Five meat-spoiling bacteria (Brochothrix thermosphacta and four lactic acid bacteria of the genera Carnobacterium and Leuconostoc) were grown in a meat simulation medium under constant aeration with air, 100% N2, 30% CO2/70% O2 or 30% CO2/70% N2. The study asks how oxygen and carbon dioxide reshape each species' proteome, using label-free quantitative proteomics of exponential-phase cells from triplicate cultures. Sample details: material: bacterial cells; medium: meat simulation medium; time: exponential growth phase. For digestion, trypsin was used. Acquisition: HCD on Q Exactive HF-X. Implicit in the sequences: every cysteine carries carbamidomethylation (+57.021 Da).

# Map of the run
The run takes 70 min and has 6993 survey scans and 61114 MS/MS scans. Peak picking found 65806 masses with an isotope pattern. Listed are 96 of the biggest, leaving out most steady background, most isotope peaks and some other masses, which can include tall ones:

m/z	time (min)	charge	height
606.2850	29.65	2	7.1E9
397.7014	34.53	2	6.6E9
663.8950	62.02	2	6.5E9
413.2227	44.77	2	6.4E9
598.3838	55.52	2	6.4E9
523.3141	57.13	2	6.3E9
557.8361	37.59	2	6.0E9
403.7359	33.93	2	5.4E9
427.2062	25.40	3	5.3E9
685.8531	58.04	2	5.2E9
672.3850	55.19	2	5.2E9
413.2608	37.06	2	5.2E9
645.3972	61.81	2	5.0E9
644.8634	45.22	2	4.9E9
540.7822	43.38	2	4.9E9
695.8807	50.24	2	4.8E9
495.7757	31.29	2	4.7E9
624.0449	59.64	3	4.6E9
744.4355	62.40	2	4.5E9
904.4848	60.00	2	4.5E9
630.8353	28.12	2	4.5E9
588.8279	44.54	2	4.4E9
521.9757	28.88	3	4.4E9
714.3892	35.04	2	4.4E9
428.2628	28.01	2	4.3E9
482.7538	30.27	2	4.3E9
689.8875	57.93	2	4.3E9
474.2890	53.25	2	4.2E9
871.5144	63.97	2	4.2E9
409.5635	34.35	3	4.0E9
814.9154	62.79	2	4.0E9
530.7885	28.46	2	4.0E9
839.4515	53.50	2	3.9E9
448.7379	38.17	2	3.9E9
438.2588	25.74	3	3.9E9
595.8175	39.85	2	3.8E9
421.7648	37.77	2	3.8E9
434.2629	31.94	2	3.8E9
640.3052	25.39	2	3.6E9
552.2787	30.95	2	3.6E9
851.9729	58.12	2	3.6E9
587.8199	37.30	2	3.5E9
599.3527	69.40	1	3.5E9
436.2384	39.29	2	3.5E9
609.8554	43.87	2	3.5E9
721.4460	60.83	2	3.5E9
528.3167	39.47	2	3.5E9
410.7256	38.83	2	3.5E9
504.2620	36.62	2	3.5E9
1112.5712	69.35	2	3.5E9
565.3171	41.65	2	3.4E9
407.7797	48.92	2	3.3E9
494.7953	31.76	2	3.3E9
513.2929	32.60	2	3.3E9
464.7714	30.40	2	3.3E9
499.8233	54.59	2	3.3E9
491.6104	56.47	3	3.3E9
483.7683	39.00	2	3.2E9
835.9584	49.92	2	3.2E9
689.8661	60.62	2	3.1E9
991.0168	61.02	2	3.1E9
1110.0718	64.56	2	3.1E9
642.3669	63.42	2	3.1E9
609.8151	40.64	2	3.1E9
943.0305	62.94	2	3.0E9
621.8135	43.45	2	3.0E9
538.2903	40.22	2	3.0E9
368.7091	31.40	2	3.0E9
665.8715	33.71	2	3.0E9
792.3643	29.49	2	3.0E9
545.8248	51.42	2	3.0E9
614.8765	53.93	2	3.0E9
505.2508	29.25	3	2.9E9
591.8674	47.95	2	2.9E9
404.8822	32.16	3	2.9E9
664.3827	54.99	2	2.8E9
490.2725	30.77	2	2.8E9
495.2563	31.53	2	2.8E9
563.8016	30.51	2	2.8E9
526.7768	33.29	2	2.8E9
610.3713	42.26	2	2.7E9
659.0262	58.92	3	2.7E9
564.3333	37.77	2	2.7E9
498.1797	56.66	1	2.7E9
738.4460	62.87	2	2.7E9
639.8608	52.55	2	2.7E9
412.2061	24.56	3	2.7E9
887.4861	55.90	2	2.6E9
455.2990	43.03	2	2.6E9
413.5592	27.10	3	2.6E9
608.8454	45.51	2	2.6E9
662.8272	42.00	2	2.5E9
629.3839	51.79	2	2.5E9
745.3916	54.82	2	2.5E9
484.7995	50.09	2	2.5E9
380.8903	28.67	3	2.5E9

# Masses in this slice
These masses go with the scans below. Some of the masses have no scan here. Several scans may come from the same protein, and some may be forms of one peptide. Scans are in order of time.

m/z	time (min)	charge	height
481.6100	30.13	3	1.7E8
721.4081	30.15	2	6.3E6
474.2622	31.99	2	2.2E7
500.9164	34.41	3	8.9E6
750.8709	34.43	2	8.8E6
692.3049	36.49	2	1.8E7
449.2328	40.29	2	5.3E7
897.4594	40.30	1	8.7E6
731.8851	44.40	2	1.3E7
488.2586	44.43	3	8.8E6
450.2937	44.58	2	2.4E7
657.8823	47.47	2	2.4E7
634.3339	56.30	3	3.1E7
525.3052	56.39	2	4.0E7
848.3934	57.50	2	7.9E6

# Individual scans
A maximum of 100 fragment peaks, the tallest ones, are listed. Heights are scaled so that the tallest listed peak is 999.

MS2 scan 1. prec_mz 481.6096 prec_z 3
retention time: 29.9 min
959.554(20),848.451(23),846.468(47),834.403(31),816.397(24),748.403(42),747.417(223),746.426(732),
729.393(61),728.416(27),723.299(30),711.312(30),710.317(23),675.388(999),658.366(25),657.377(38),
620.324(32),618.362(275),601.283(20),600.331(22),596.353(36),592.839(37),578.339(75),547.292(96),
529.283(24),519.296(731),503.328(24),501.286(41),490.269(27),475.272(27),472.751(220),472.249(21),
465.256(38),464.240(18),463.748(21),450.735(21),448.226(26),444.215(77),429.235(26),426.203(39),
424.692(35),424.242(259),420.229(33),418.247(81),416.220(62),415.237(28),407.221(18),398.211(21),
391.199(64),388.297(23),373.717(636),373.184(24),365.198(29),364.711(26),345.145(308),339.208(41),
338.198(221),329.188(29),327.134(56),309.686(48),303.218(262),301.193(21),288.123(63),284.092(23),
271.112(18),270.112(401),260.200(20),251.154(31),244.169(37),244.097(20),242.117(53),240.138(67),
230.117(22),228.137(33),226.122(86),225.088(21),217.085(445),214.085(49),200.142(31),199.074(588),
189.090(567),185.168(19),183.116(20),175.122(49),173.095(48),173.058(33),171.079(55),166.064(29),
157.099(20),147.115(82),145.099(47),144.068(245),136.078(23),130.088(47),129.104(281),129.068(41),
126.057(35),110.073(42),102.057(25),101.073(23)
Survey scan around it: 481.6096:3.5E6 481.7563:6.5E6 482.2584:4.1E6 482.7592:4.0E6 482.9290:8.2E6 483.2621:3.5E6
Assigned peaks:
ion	m/z
y1-H2O	129.104
y1	147.115
b5-H2O	578.339
b2-H2O	240.138
y6-H2O	729.393
y1-NH3	130.088
y7	846.468
b6-H2O++	339.208
b4-H2O	465.256
y10++	592.839
b5	596.353
y6-H2O++	365.198
precursor-H2O+++	475.272
a1	102.057
y4	503.328
imm Q	101.073
y3	388.297
y2	260.200
y8	959.554
Likeliest peptide: EKPQIVEDDKLK at M+1
Est. probability: 0.90
From: Transcriptional regulator (CKN69_00795, A0A5F0MHI5)

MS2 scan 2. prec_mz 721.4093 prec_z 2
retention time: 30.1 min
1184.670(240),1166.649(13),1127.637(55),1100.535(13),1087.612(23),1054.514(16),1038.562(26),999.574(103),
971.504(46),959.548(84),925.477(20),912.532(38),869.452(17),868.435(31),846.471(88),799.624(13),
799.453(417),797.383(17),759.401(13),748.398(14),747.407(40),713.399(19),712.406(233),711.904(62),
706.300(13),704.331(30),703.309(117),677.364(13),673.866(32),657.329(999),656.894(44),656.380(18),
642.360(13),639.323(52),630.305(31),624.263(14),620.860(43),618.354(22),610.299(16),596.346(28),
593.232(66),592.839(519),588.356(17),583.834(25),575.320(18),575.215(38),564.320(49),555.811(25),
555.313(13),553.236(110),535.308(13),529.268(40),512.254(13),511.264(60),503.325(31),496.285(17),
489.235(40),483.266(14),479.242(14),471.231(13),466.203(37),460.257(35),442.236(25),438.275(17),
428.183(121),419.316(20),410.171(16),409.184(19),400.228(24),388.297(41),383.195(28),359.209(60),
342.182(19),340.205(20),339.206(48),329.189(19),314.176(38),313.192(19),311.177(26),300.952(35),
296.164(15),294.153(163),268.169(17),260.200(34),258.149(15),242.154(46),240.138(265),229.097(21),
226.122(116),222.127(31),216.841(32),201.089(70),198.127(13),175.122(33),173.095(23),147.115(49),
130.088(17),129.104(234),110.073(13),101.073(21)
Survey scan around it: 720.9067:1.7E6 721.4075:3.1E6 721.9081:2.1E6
Assigned peaks:
ion	m/z
y10++	592.839
b2-H2O	240.138
y10	1184.670
y1-H2O	129.104
precursor-H2O++	712.406
y7	846.471
y8	959.548
y1	147.115
b6-H2O++	339.206
y11++	656.894
y3	388.297
y6	747.407
y2	260.200
y4	503.325
b5	596.346
y10-H2O++	583.834
y9	1087.612
y5	618.354
imm Q	101.073
y1-NH3	130.088
internal PQIV	438.275
b9	1054.514
b2	258.149
b4	483.266
y9-H2O++	535.308
y10-H2O	1166.649
Likeliest peptide: EKPQIVEDDKLK
Est. probability: 0.99
From: Transcriptional regulator (CKN69_00795, A0A5F0MHI5)

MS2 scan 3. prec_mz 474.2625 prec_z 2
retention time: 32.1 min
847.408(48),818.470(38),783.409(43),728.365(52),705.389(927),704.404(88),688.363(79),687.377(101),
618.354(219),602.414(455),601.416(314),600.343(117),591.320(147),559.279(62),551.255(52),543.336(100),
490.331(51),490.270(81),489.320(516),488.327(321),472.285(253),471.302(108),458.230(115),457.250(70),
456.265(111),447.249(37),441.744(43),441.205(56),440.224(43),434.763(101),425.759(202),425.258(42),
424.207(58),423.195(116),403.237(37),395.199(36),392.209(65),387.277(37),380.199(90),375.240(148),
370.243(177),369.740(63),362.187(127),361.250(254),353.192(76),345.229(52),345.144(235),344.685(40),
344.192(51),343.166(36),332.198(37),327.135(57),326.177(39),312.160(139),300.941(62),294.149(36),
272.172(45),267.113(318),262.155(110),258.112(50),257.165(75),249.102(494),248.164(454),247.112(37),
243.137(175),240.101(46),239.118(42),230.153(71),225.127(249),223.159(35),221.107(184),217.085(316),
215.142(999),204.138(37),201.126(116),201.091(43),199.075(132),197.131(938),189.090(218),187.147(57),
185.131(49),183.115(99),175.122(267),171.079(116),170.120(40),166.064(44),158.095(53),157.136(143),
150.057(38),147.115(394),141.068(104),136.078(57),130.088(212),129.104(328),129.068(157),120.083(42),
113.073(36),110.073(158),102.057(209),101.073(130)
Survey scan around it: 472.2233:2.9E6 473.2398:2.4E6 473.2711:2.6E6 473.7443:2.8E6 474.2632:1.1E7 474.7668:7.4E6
Assigned peaks:
ion	m/z
a2	215.142
y6	705.389
y2	248.164
y1	147.115
y1-H2O	129.104
y3	361.250
y4-NH3	472.285
b2-H2O	225.127
internal SEQ	345.144
y5	618.354
y1-NH3	130.088
a1	102.057
b2	243.137
b3-H2O	312.160
imm Q	101.073
y5-H2O	600.343
internal LSEQ	458.230
y4-H2O	471.302
y6-H2O	687.377
y6-NH3	688.363
y2-H2O	230.153
internal SEQ-H2O	327.135
b4-H2O	441.205
y6-H2O++	344.192
y6-NH3++	344.685
y7	818.470
Likeliest peptide: ELSEQLTK
Est. probability: 0.95
From: DNA repair protein RecN (recN, A0A7Z8G4F2)

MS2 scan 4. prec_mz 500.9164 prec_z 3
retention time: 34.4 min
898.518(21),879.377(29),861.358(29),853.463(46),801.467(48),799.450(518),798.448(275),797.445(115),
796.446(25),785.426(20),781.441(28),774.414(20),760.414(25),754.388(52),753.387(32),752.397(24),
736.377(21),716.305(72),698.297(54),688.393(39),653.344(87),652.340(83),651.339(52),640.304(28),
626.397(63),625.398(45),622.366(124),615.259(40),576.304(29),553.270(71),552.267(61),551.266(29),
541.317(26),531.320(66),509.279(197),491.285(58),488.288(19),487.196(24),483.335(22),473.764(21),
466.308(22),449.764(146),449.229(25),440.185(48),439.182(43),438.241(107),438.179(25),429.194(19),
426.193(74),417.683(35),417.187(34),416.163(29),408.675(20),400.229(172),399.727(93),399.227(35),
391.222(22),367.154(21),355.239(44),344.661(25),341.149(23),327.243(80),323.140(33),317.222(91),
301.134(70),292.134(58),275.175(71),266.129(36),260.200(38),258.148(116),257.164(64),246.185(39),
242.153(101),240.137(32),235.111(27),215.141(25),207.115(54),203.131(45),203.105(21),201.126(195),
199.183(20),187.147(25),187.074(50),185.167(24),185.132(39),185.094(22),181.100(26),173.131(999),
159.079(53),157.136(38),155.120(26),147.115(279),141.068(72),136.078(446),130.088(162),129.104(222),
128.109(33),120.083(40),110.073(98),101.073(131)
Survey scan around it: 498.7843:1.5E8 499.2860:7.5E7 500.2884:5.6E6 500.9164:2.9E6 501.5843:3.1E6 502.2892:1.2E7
Assigned peaks:
ion	m/z
imm Y	136.078
y1	147.115
y1-H2O	129.104
y4	509.279
y1-NH3	130.088
imm Q	101.073
y5	622.366
y2-NH3	258.148
y3	438.241
imm H	110.073
b6	716.305
y2	275.175
y2-H2O	257.164
b6-H2O	698.297
a2	159.079
b2	187.074
b7++	440.185
b5	615.259
b7-H2O	861.358
y9++	576.304
internal DYH	416.163
b7	879.377
b4	487.196
y6	785.426
internal YHQ	429.194
Likeliest peptide: ADYHQTYLAYQK
Est. probability: 0.99
From: DNA repair protein RecN (recN, A0A7Z8G4F2)

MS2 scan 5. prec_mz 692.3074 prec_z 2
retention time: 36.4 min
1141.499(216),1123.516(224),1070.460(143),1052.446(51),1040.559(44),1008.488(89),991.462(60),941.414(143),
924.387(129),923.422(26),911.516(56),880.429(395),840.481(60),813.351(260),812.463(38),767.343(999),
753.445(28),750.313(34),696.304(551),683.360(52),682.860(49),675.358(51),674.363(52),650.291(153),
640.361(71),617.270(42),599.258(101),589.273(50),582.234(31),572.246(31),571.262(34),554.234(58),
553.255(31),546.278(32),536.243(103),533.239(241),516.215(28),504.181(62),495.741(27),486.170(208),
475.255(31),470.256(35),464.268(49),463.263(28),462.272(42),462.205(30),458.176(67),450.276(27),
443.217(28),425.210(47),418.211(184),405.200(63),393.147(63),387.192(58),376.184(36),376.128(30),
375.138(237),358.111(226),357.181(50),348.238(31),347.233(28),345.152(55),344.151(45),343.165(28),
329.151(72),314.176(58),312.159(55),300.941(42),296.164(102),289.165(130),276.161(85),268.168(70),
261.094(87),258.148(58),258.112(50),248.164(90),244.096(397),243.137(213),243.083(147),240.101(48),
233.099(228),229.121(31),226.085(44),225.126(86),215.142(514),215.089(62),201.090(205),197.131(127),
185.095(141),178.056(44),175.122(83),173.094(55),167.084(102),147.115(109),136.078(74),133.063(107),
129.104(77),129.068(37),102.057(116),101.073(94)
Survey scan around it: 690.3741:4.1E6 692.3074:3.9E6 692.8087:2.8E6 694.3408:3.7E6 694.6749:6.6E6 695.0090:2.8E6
Assigned peaks:
ion	m/z
y6	767.343
y5	696.304
y7	880.429
y4	533.239
internal MDQ	375.138
a2	233.099
b3-H2O	358.111
y9	1123.516
b4-H2O	486.170
y3	418.211
b2-H2O	243.083
y2	289.165
a1	102.057
b5-H2O	599.258
imm Q	101.073
y8	1008.488
b2	261.094
y1	175.122
imm Y	136.078
b4	504.181
y8-NH3	991.462
internal DQL	357.181
a5	589.273
b5	617.270
y6-NH3	750.313
y9-H2O++	553.255
y4-NH3	516.215
y8-H2O++	495.741
Likeliest peptide: EMDQLAYDENR
Est. probability: 0.99
From: DNA repair protein RecN (recN, A0A7Z8G4F2)
Another precursor seems to contribute: QDVEASIGIGHTR [z=2] - b2 244.096, b3 343.165, y4 470.256, y6 640.361, y7 753.445, y8 840.481, y9 911.516, y10 1040.559

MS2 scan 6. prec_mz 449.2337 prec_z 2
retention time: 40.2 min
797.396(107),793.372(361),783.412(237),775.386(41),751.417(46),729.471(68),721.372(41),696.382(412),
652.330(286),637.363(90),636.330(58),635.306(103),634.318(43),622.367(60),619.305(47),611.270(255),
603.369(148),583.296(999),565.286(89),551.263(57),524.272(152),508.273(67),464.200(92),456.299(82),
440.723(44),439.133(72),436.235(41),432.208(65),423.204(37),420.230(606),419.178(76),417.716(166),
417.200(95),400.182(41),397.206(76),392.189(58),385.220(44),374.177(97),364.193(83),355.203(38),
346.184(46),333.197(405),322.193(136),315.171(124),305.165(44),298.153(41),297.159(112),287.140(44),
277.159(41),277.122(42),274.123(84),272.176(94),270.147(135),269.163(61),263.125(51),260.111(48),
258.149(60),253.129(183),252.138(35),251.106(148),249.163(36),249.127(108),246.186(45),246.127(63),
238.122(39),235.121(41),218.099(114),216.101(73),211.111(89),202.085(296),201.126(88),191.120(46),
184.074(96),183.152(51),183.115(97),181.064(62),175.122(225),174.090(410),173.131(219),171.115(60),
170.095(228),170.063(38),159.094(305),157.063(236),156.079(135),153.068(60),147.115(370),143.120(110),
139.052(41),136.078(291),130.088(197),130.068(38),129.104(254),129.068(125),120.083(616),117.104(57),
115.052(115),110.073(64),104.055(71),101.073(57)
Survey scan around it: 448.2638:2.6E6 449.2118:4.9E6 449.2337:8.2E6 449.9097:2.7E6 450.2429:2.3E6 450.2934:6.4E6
Assigned peaks:
ion	m/z
y4	583.296
y3	420.230
y5	696.382
a2	174.090
y2	333.197
y1	147.115
imm W	159.094
b2	202.085
imm Y	136.078
y1-H2O	129.104
y6	783.412
y1-NH3	130.088
b3	315.171
b3-H2O	297.159
b2-H2O	184.074
y4-H2O	565.286
internal SLY	364.193
internal SLY-H2O	346.184
precursor-NH3++	440.723
Likeliest peptide: NSLYSWK
Est. probability: 0.99
From: Transcriptional regulator (CKN69_00795, A0A5F0MHI5)

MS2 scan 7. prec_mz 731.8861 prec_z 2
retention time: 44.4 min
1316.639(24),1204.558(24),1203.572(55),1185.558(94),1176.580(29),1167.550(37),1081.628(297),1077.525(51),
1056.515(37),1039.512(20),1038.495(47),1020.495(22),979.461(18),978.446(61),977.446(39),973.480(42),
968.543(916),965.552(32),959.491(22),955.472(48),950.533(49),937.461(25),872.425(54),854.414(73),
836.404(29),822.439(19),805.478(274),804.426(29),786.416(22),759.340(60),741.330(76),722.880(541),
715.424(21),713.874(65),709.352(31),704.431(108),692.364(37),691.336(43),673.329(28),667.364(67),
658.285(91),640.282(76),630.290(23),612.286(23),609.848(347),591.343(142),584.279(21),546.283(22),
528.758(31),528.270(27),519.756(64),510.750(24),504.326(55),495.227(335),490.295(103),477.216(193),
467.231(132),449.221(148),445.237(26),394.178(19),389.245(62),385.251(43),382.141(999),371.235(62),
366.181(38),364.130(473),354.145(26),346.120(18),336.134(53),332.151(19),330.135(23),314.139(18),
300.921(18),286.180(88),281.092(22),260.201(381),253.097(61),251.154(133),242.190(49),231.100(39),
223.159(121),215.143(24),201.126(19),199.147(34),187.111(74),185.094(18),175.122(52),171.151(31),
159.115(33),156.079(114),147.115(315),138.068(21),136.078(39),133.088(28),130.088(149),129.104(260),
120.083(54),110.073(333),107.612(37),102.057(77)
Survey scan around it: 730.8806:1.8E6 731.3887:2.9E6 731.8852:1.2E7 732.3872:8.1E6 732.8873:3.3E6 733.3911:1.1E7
Assigned peaks:
ion	m/z
b3	382.141
y8	968.543
precursor-H2O++	722.880
b3-H2O	364.130
y2	260.201
y10++	609.848
b4	495.227
imm H	110.073
y1	147.115
y9	1081.628
y7	805.478
y1-H2O	129.104
b4-H2O	477.216
y1-NH3	130.088
y5	591.343
internal HI	251.154
a4	467.231
internal HI-CO	223.159
y6	704.431
y4	490.295
b10-H2O	1185.558
a1	102.057
b5-H2O	640.282
b6-H2O	741.330
b7-H2O	854.414
y11++	667.364
y3	389.245
y3-H2O	371.235
internal DH	253.097
b6	759.340
b10	1203.572
b7	872.425
y8-H2O	950.533
y2-H2O	242.190
b8-H2O	955.472
b8	973.480
imm Y	136.078
internal TE	231.100
internal DHI	366.181
b9-H2O	1056.515
b9-H2O++	528.758
a3	354.145
internal LTTE	445.237
internal TL	215.143
internal TTE	332.151
internal TTE-H2O	314.139
Likeliest peptide: EDHIYTLTTELK
Est. probability: 0.99
From: DNA repair protein RecN (recN, A0A7Z8G4F2)

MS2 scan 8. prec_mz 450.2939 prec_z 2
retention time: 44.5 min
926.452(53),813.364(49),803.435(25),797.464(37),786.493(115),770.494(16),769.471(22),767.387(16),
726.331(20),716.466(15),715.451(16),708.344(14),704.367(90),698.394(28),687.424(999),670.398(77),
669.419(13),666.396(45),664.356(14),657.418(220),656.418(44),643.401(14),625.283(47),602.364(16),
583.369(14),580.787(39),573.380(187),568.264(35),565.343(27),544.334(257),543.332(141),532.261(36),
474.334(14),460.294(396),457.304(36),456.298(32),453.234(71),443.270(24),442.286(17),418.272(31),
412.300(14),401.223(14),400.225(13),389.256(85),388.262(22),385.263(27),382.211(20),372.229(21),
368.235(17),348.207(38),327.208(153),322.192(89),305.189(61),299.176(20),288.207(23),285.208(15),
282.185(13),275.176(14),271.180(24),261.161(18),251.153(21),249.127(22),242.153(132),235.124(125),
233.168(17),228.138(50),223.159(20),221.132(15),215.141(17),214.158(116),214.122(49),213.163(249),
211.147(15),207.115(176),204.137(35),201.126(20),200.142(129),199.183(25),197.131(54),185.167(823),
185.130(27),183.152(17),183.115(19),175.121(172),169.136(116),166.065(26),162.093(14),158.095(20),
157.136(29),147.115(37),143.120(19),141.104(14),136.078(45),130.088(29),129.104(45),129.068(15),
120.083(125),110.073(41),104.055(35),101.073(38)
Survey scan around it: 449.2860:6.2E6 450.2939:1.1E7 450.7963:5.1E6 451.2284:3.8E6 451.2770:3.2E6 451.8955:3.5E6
Assigned peaks:
ion	m/z
y6	687.424
a2	185.167
y4	460.294
b2	213.163
y5	573.380
y1	175.121
b3	327.208
internal NI-CO	200.142
y7	786.493
y3	389.256
y6-NH3	670.398
internal TL-H2O	197.131
internal NI	228.138
internal VN	214.122
internal IA-CO	157.136
internal IA	185.130
y2-NH3	271.180
y4-NH3	443.270
y2	288.207
y7-NH3	769.471
y3-NH3	372.229
y1-NH3	158.095
internal NIA	299.176
internal TL	215.141
y4-H2O	442.286
y6-H2O	669.419
internal NIAT	400.225
Likeliest peptide: LVNIATLR
Est. probability: 0.99
From: DNA repair protein RecN (recN, A0A7Z8G4F2)
Another precursor seems to contribute: AGLLSAPLR [z=2] - b2 129.068, b3 242.153, y3 385.263, y4 456.298, y5 543.332, y6 656.418

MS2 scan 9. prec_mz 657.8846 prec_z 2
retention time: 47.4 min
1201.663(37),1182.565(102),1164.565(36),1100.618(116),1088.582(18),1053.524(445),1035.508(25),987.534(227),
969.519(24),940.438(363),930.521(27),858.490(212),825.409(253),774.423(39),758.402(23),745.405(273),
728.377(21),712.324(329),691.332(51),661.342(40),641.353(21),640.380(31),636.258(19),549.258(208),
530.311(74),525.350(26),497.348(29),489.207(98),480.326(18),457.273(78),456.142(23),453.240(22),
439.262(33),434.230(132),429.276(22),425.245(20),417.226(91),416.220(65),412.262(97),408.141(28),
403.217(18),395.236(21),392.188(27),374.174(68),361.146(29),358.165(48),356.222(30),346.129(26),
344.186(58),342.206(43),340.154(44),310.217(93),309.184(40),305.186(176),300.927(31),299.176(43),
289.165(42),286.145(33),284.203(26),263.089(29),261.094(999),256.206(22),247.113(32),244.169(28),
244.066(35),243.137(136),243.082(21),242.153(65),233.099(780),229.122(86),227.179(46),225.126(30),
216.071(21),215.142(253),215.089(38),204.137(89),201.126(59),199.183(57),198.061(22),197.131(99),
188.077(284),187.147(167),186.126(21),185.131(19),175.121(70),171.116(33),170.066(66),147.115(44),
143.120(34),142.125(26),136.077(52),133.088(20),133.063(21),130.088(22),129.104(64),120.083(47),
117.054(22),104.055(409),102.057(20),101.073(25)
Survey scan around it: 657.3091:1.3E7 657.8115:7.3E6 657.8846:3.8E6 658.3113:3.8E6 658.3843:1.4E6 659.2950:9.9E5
Assigned peaks:
ion	m/z
y6	745.405
b2	215.142
y8	987.534
y7	858.490
a2	187.147
y9	1100.618
b2-H2O	197.131
b3-H2O	310.217
y3	417.226
b4	457.273
y4	530.311
y1	175.121
internal TIE	344.186
y2	289.165
y10	1201.663
b4-H2O	439.262
internal IEL	356.222
imm Q	101.073
y8-H2O	969.519
a4	429.276
y6-NH3	728.377
imm E	102.057
Likeliest peptide: ITIELSQIQNR
Est. probability: 0.99
From: DNA repair protein RecN (recN, A0A7Z8G4F2)
Another precursor seems to contribute: MELDLYDETGK [z=2] - y1 147.115, y2 204.137, b2 261.094, y3 305.186, y4 434.230, b4 489.207, y5 549.258, y6 712.324, y7 825.409, y8 940.438, y9 1053.524, y10 1182.565

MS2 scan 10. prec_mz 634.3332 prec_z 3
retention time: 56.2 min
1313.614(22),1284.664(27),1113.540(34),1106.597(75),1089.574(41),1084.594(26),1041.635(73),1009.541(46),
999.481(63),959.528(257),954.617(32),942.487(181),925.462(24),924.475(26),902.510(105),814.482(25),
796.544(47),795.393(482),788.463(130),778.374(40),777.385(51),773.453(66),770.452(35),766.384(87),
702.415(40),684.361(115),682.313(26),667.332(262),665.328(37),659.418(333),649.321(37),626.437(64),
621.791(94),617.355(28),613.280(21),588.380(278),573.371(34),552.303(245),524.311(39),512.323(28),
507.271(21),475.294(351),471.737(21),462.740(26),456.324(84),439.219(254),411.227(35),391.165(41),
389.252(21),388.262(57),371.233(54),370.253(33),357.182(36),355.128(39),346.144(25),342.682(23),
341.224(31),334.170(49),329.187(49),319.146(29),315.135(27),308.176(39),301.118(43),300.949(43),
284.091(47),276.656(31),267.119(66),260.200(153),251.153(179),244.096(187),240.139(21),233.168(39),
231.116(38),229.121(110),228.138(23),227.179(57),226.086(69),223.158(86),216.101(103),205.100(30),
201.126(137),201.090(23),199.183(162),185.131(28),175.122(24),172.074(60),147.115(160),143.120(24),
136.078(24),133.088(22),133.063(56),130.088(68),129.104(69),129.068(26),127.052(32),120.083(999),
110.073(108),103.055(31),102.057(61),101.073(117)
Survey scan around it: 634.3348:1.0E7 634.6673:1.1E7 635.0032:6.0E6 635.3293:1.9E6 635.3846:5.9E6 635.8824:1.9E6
Assigned peaks:
ion	m/z
imm F	120.083
b7	795.393
y4	475.294
y6	659.418
y5	588.380
b6	667.332
y9	959.528
b4	439.219
b5	552.303
internal DQ	244.096
b2	251.153
y1	147.115
y2	260.200
internal LS	201.126
y7	788.463
imm Q	101.073
internal LD	229.121
imm H	110.073
y8	902.510
internal SQ	216.101
b11++	621.791
a2	223.158
y10	1106.597
y1-H2O	129.104
y1-NH3	130.088
b9	999.481
imm E	102.057
internal GN	172.074
y3	388.262
y3-NH3	371.233
b7-H2O	777.385
b6++	334.170
internal LSQ	329.187
internal GNE	301.118
internal DQF	391.165
y10-NH3	1089.574
b7-NH3	778.374
a5	524.311
b3	308.176
b6-H2O	649.321
internal LDQ	357.182
y7-H2O	770.452
b10	1113.540
y3-H2O	370.253
b5++	276.656
internal FG	205.100
internal FGN	319.146
internal AL	185.131
internal NEA	315.135
internal EA	201.090
b12	1313.614
b8++	471.737
b11-NH3++	613.280
Likeliest peptide: HLGMLDQFGNEALSQLK
Est. probability: 0.99
From: DNA repair protein RecN (recN, A0A7Z8G4F2)

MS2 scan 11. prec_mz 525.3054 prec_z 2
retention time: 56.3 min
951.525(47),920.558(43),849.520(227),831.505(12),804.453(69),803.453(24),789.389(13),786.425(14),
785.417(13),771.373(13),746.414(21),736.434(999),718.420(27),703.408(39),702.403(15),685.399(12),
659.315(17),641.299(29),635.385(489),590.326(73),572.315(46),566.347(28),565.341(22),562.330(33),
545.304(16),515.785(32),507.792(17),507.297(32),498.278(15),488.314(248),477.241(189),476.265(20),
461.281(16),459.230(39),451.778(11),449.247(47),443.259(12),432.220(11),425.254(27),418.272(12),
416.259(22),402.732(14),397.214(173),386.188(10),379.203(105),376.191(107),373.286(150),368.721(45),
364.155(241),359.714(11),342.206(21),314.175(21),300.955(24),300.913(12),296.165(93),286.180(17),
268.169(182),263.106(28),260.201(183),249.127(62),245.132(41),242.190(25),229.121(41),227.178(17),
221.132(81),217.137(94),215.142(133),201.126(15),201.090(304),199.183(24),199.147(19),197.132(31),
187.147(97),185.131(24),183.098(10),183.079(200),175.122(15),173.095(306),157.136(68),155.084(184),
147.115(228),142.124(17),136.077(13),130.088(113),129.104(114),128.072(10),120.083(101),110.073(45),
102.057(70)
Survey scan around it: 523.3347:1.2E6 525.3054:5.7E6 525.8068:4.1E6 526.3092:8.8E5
Assigned peaks:
ion	m/z
y6	736.434
y5	635.385
a2	173.095
b2	201.090
y4	488.314
internal TFD	364.155
y1	147.115
y7	849.520
b2-H2O	183.079
internal ITFD	477.241
y2	260.201
b4-H2O	397.214
y3	373.286
internal IT	215.142
y1-H2O	129.104
y1-NH3	130.088
internal FDL	376.191
imm F	120.083
internal IT-CO	187.147
b3-H2O	296.165
internal TF-CO	221.132
a1	102.057
internal AI-CO	157.136
internal TF	249.127
y6++	368.721
y8	920.558
internal DL	229.121
internal IT-H2O	197.132
internal FD	263.106
y6-H2O	718.420
y2-H2O	242.190
internal LL-CO	199.183
internal AI	185.131
y7-H2O++	416.259
b3	314.175
internal DLL	342.206
a3	286.180
b6-H2O	659.315
internal LL	227.178
internal DL-CO	201.126
y7-H2O	831.505
y8-H2O++	451.778
y6-H2O++	359.714
Likeliest peptide: EAITFDLLK
Est. probability: 0.99
From: DNA repair protein RecN (recN, A0A7Z8G4F2)

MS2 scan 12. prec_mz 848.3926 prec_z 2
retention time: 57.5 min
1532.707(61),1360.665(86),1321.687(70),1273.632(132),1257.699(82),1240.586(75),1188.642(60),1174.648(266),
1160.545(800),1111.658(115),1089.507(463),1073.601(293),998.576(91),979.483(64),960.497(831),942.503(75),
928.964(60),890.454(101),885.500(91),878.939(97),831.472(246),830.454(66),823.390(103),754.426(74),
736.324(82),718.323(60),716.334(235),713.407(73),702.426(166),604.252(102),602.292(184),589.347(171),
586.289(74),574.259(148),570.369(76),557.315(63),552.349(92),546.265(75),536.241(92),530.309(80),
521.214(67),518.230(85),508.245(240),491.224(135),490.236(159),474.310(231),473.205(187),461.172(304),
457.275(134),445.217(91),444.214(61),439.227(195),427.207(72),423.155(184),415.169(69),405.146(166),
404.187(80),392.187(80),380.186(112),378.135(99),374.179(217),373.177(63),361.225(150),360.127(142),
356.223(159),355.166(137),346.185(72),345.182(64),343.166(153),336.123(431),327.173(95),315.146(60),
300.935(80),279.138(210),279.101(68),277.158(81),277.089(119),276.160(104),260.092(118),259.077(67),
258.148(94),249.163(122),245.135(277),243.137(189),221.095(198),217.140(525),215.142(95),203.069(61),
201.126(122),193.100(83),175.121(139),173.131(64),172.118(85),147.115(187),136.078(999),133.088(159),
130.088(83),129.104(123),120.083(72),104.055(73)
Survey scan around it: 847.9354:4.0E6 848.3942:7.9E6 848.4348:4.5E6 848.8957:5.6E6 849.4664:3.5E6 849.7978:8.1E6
Assigned peaks:
ion	m/z
imm Y	136.078
y9	1160.545
y8	1089.507
b3	336.123
a5	508.245
y5	716.334
internal EIM	374.179
b2	221.095
y3	439.227
y1	147.115
y4	602.292
b4	423.155
b4-H2O	405.146
y10	1273.632
y1-H2O	129.104
internal GDS	260.092
y2	276.160
y2-H2O	258.148
b5	536.241
internal AEIM	445.217
y11	1360.665
b5-H2O	518.230
a2	193.100
y1-NH3	130.088
b7	736.324
imm M	104.055
internal GDSL	373.177
y13	1532.707
Likeliest peptide: YGDSLAEIMNYYEK
Est. probability: 0.99
From: DNA repair protein RecN (recN, A0A7Z8G4F2)
Another precursor seems to contribute: M[Oxidation]LEMTIEELDLSVR [z=2] - y1 175.121, y3 361.225, y4 474.310, b4 521.214, y6 702.426, y7 831.472, y9 1073.601, y10 1174.648

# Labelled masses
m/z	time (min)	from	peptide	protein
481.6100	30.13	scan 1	EKPQIVEDDKLK at M+1	Transcriptional regulator (A0A5F0MHI5)
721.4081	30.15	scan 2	EKPQIVEDDKLK	Transcriptional regulator (A0A5F0MHI5)
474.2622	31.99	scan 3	ELSEQLTK	recN
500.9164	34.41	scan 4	ADYHQTYLAYQK	recN
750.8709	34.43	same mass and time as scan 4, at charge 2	ADYHQTYLAYQK	recN
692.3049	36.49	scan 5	EMDQLAYDENR	recN
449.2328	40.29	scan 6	NSLYSWK	Transcriptional regulator (A0A5F0MHI5)
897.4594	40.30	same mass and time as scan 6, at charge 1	NSLYSWK	Transcriptional regulator (A0A5F0MHI5)
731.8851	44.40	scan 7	EDHIYTLTTELK	recN
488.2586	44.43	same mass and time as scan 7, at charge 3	EDHIYTLTTELK	recN
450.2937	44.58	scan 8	LVNIATLR	recN
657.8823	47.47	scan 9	ITIELSQIQNR	recN
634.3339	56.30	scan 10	HLGMLDQFGNEALSQLK	recN
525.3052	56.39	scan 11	EAITFDLLK	recN
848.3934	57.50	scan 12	YGDSLAEIMNYYEK	recN

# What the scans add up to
- Scans 1, 2 and 6: 2 peptides of Transcriptional regulator (CKN69_00795, A0A5F0MHI5). These scans cover residues 30-36 and 63-74 of its 104 residues.
- Scans 3, 4, 5, 7, 8, 9, 10, 11 and 12: 9 peptides of DNA repair protein RecN (recN, A0A7Z8G4F2). These scans cover residues 73-81, 112-119, 143-171, 289-299 and 317-361 of its 565 residues.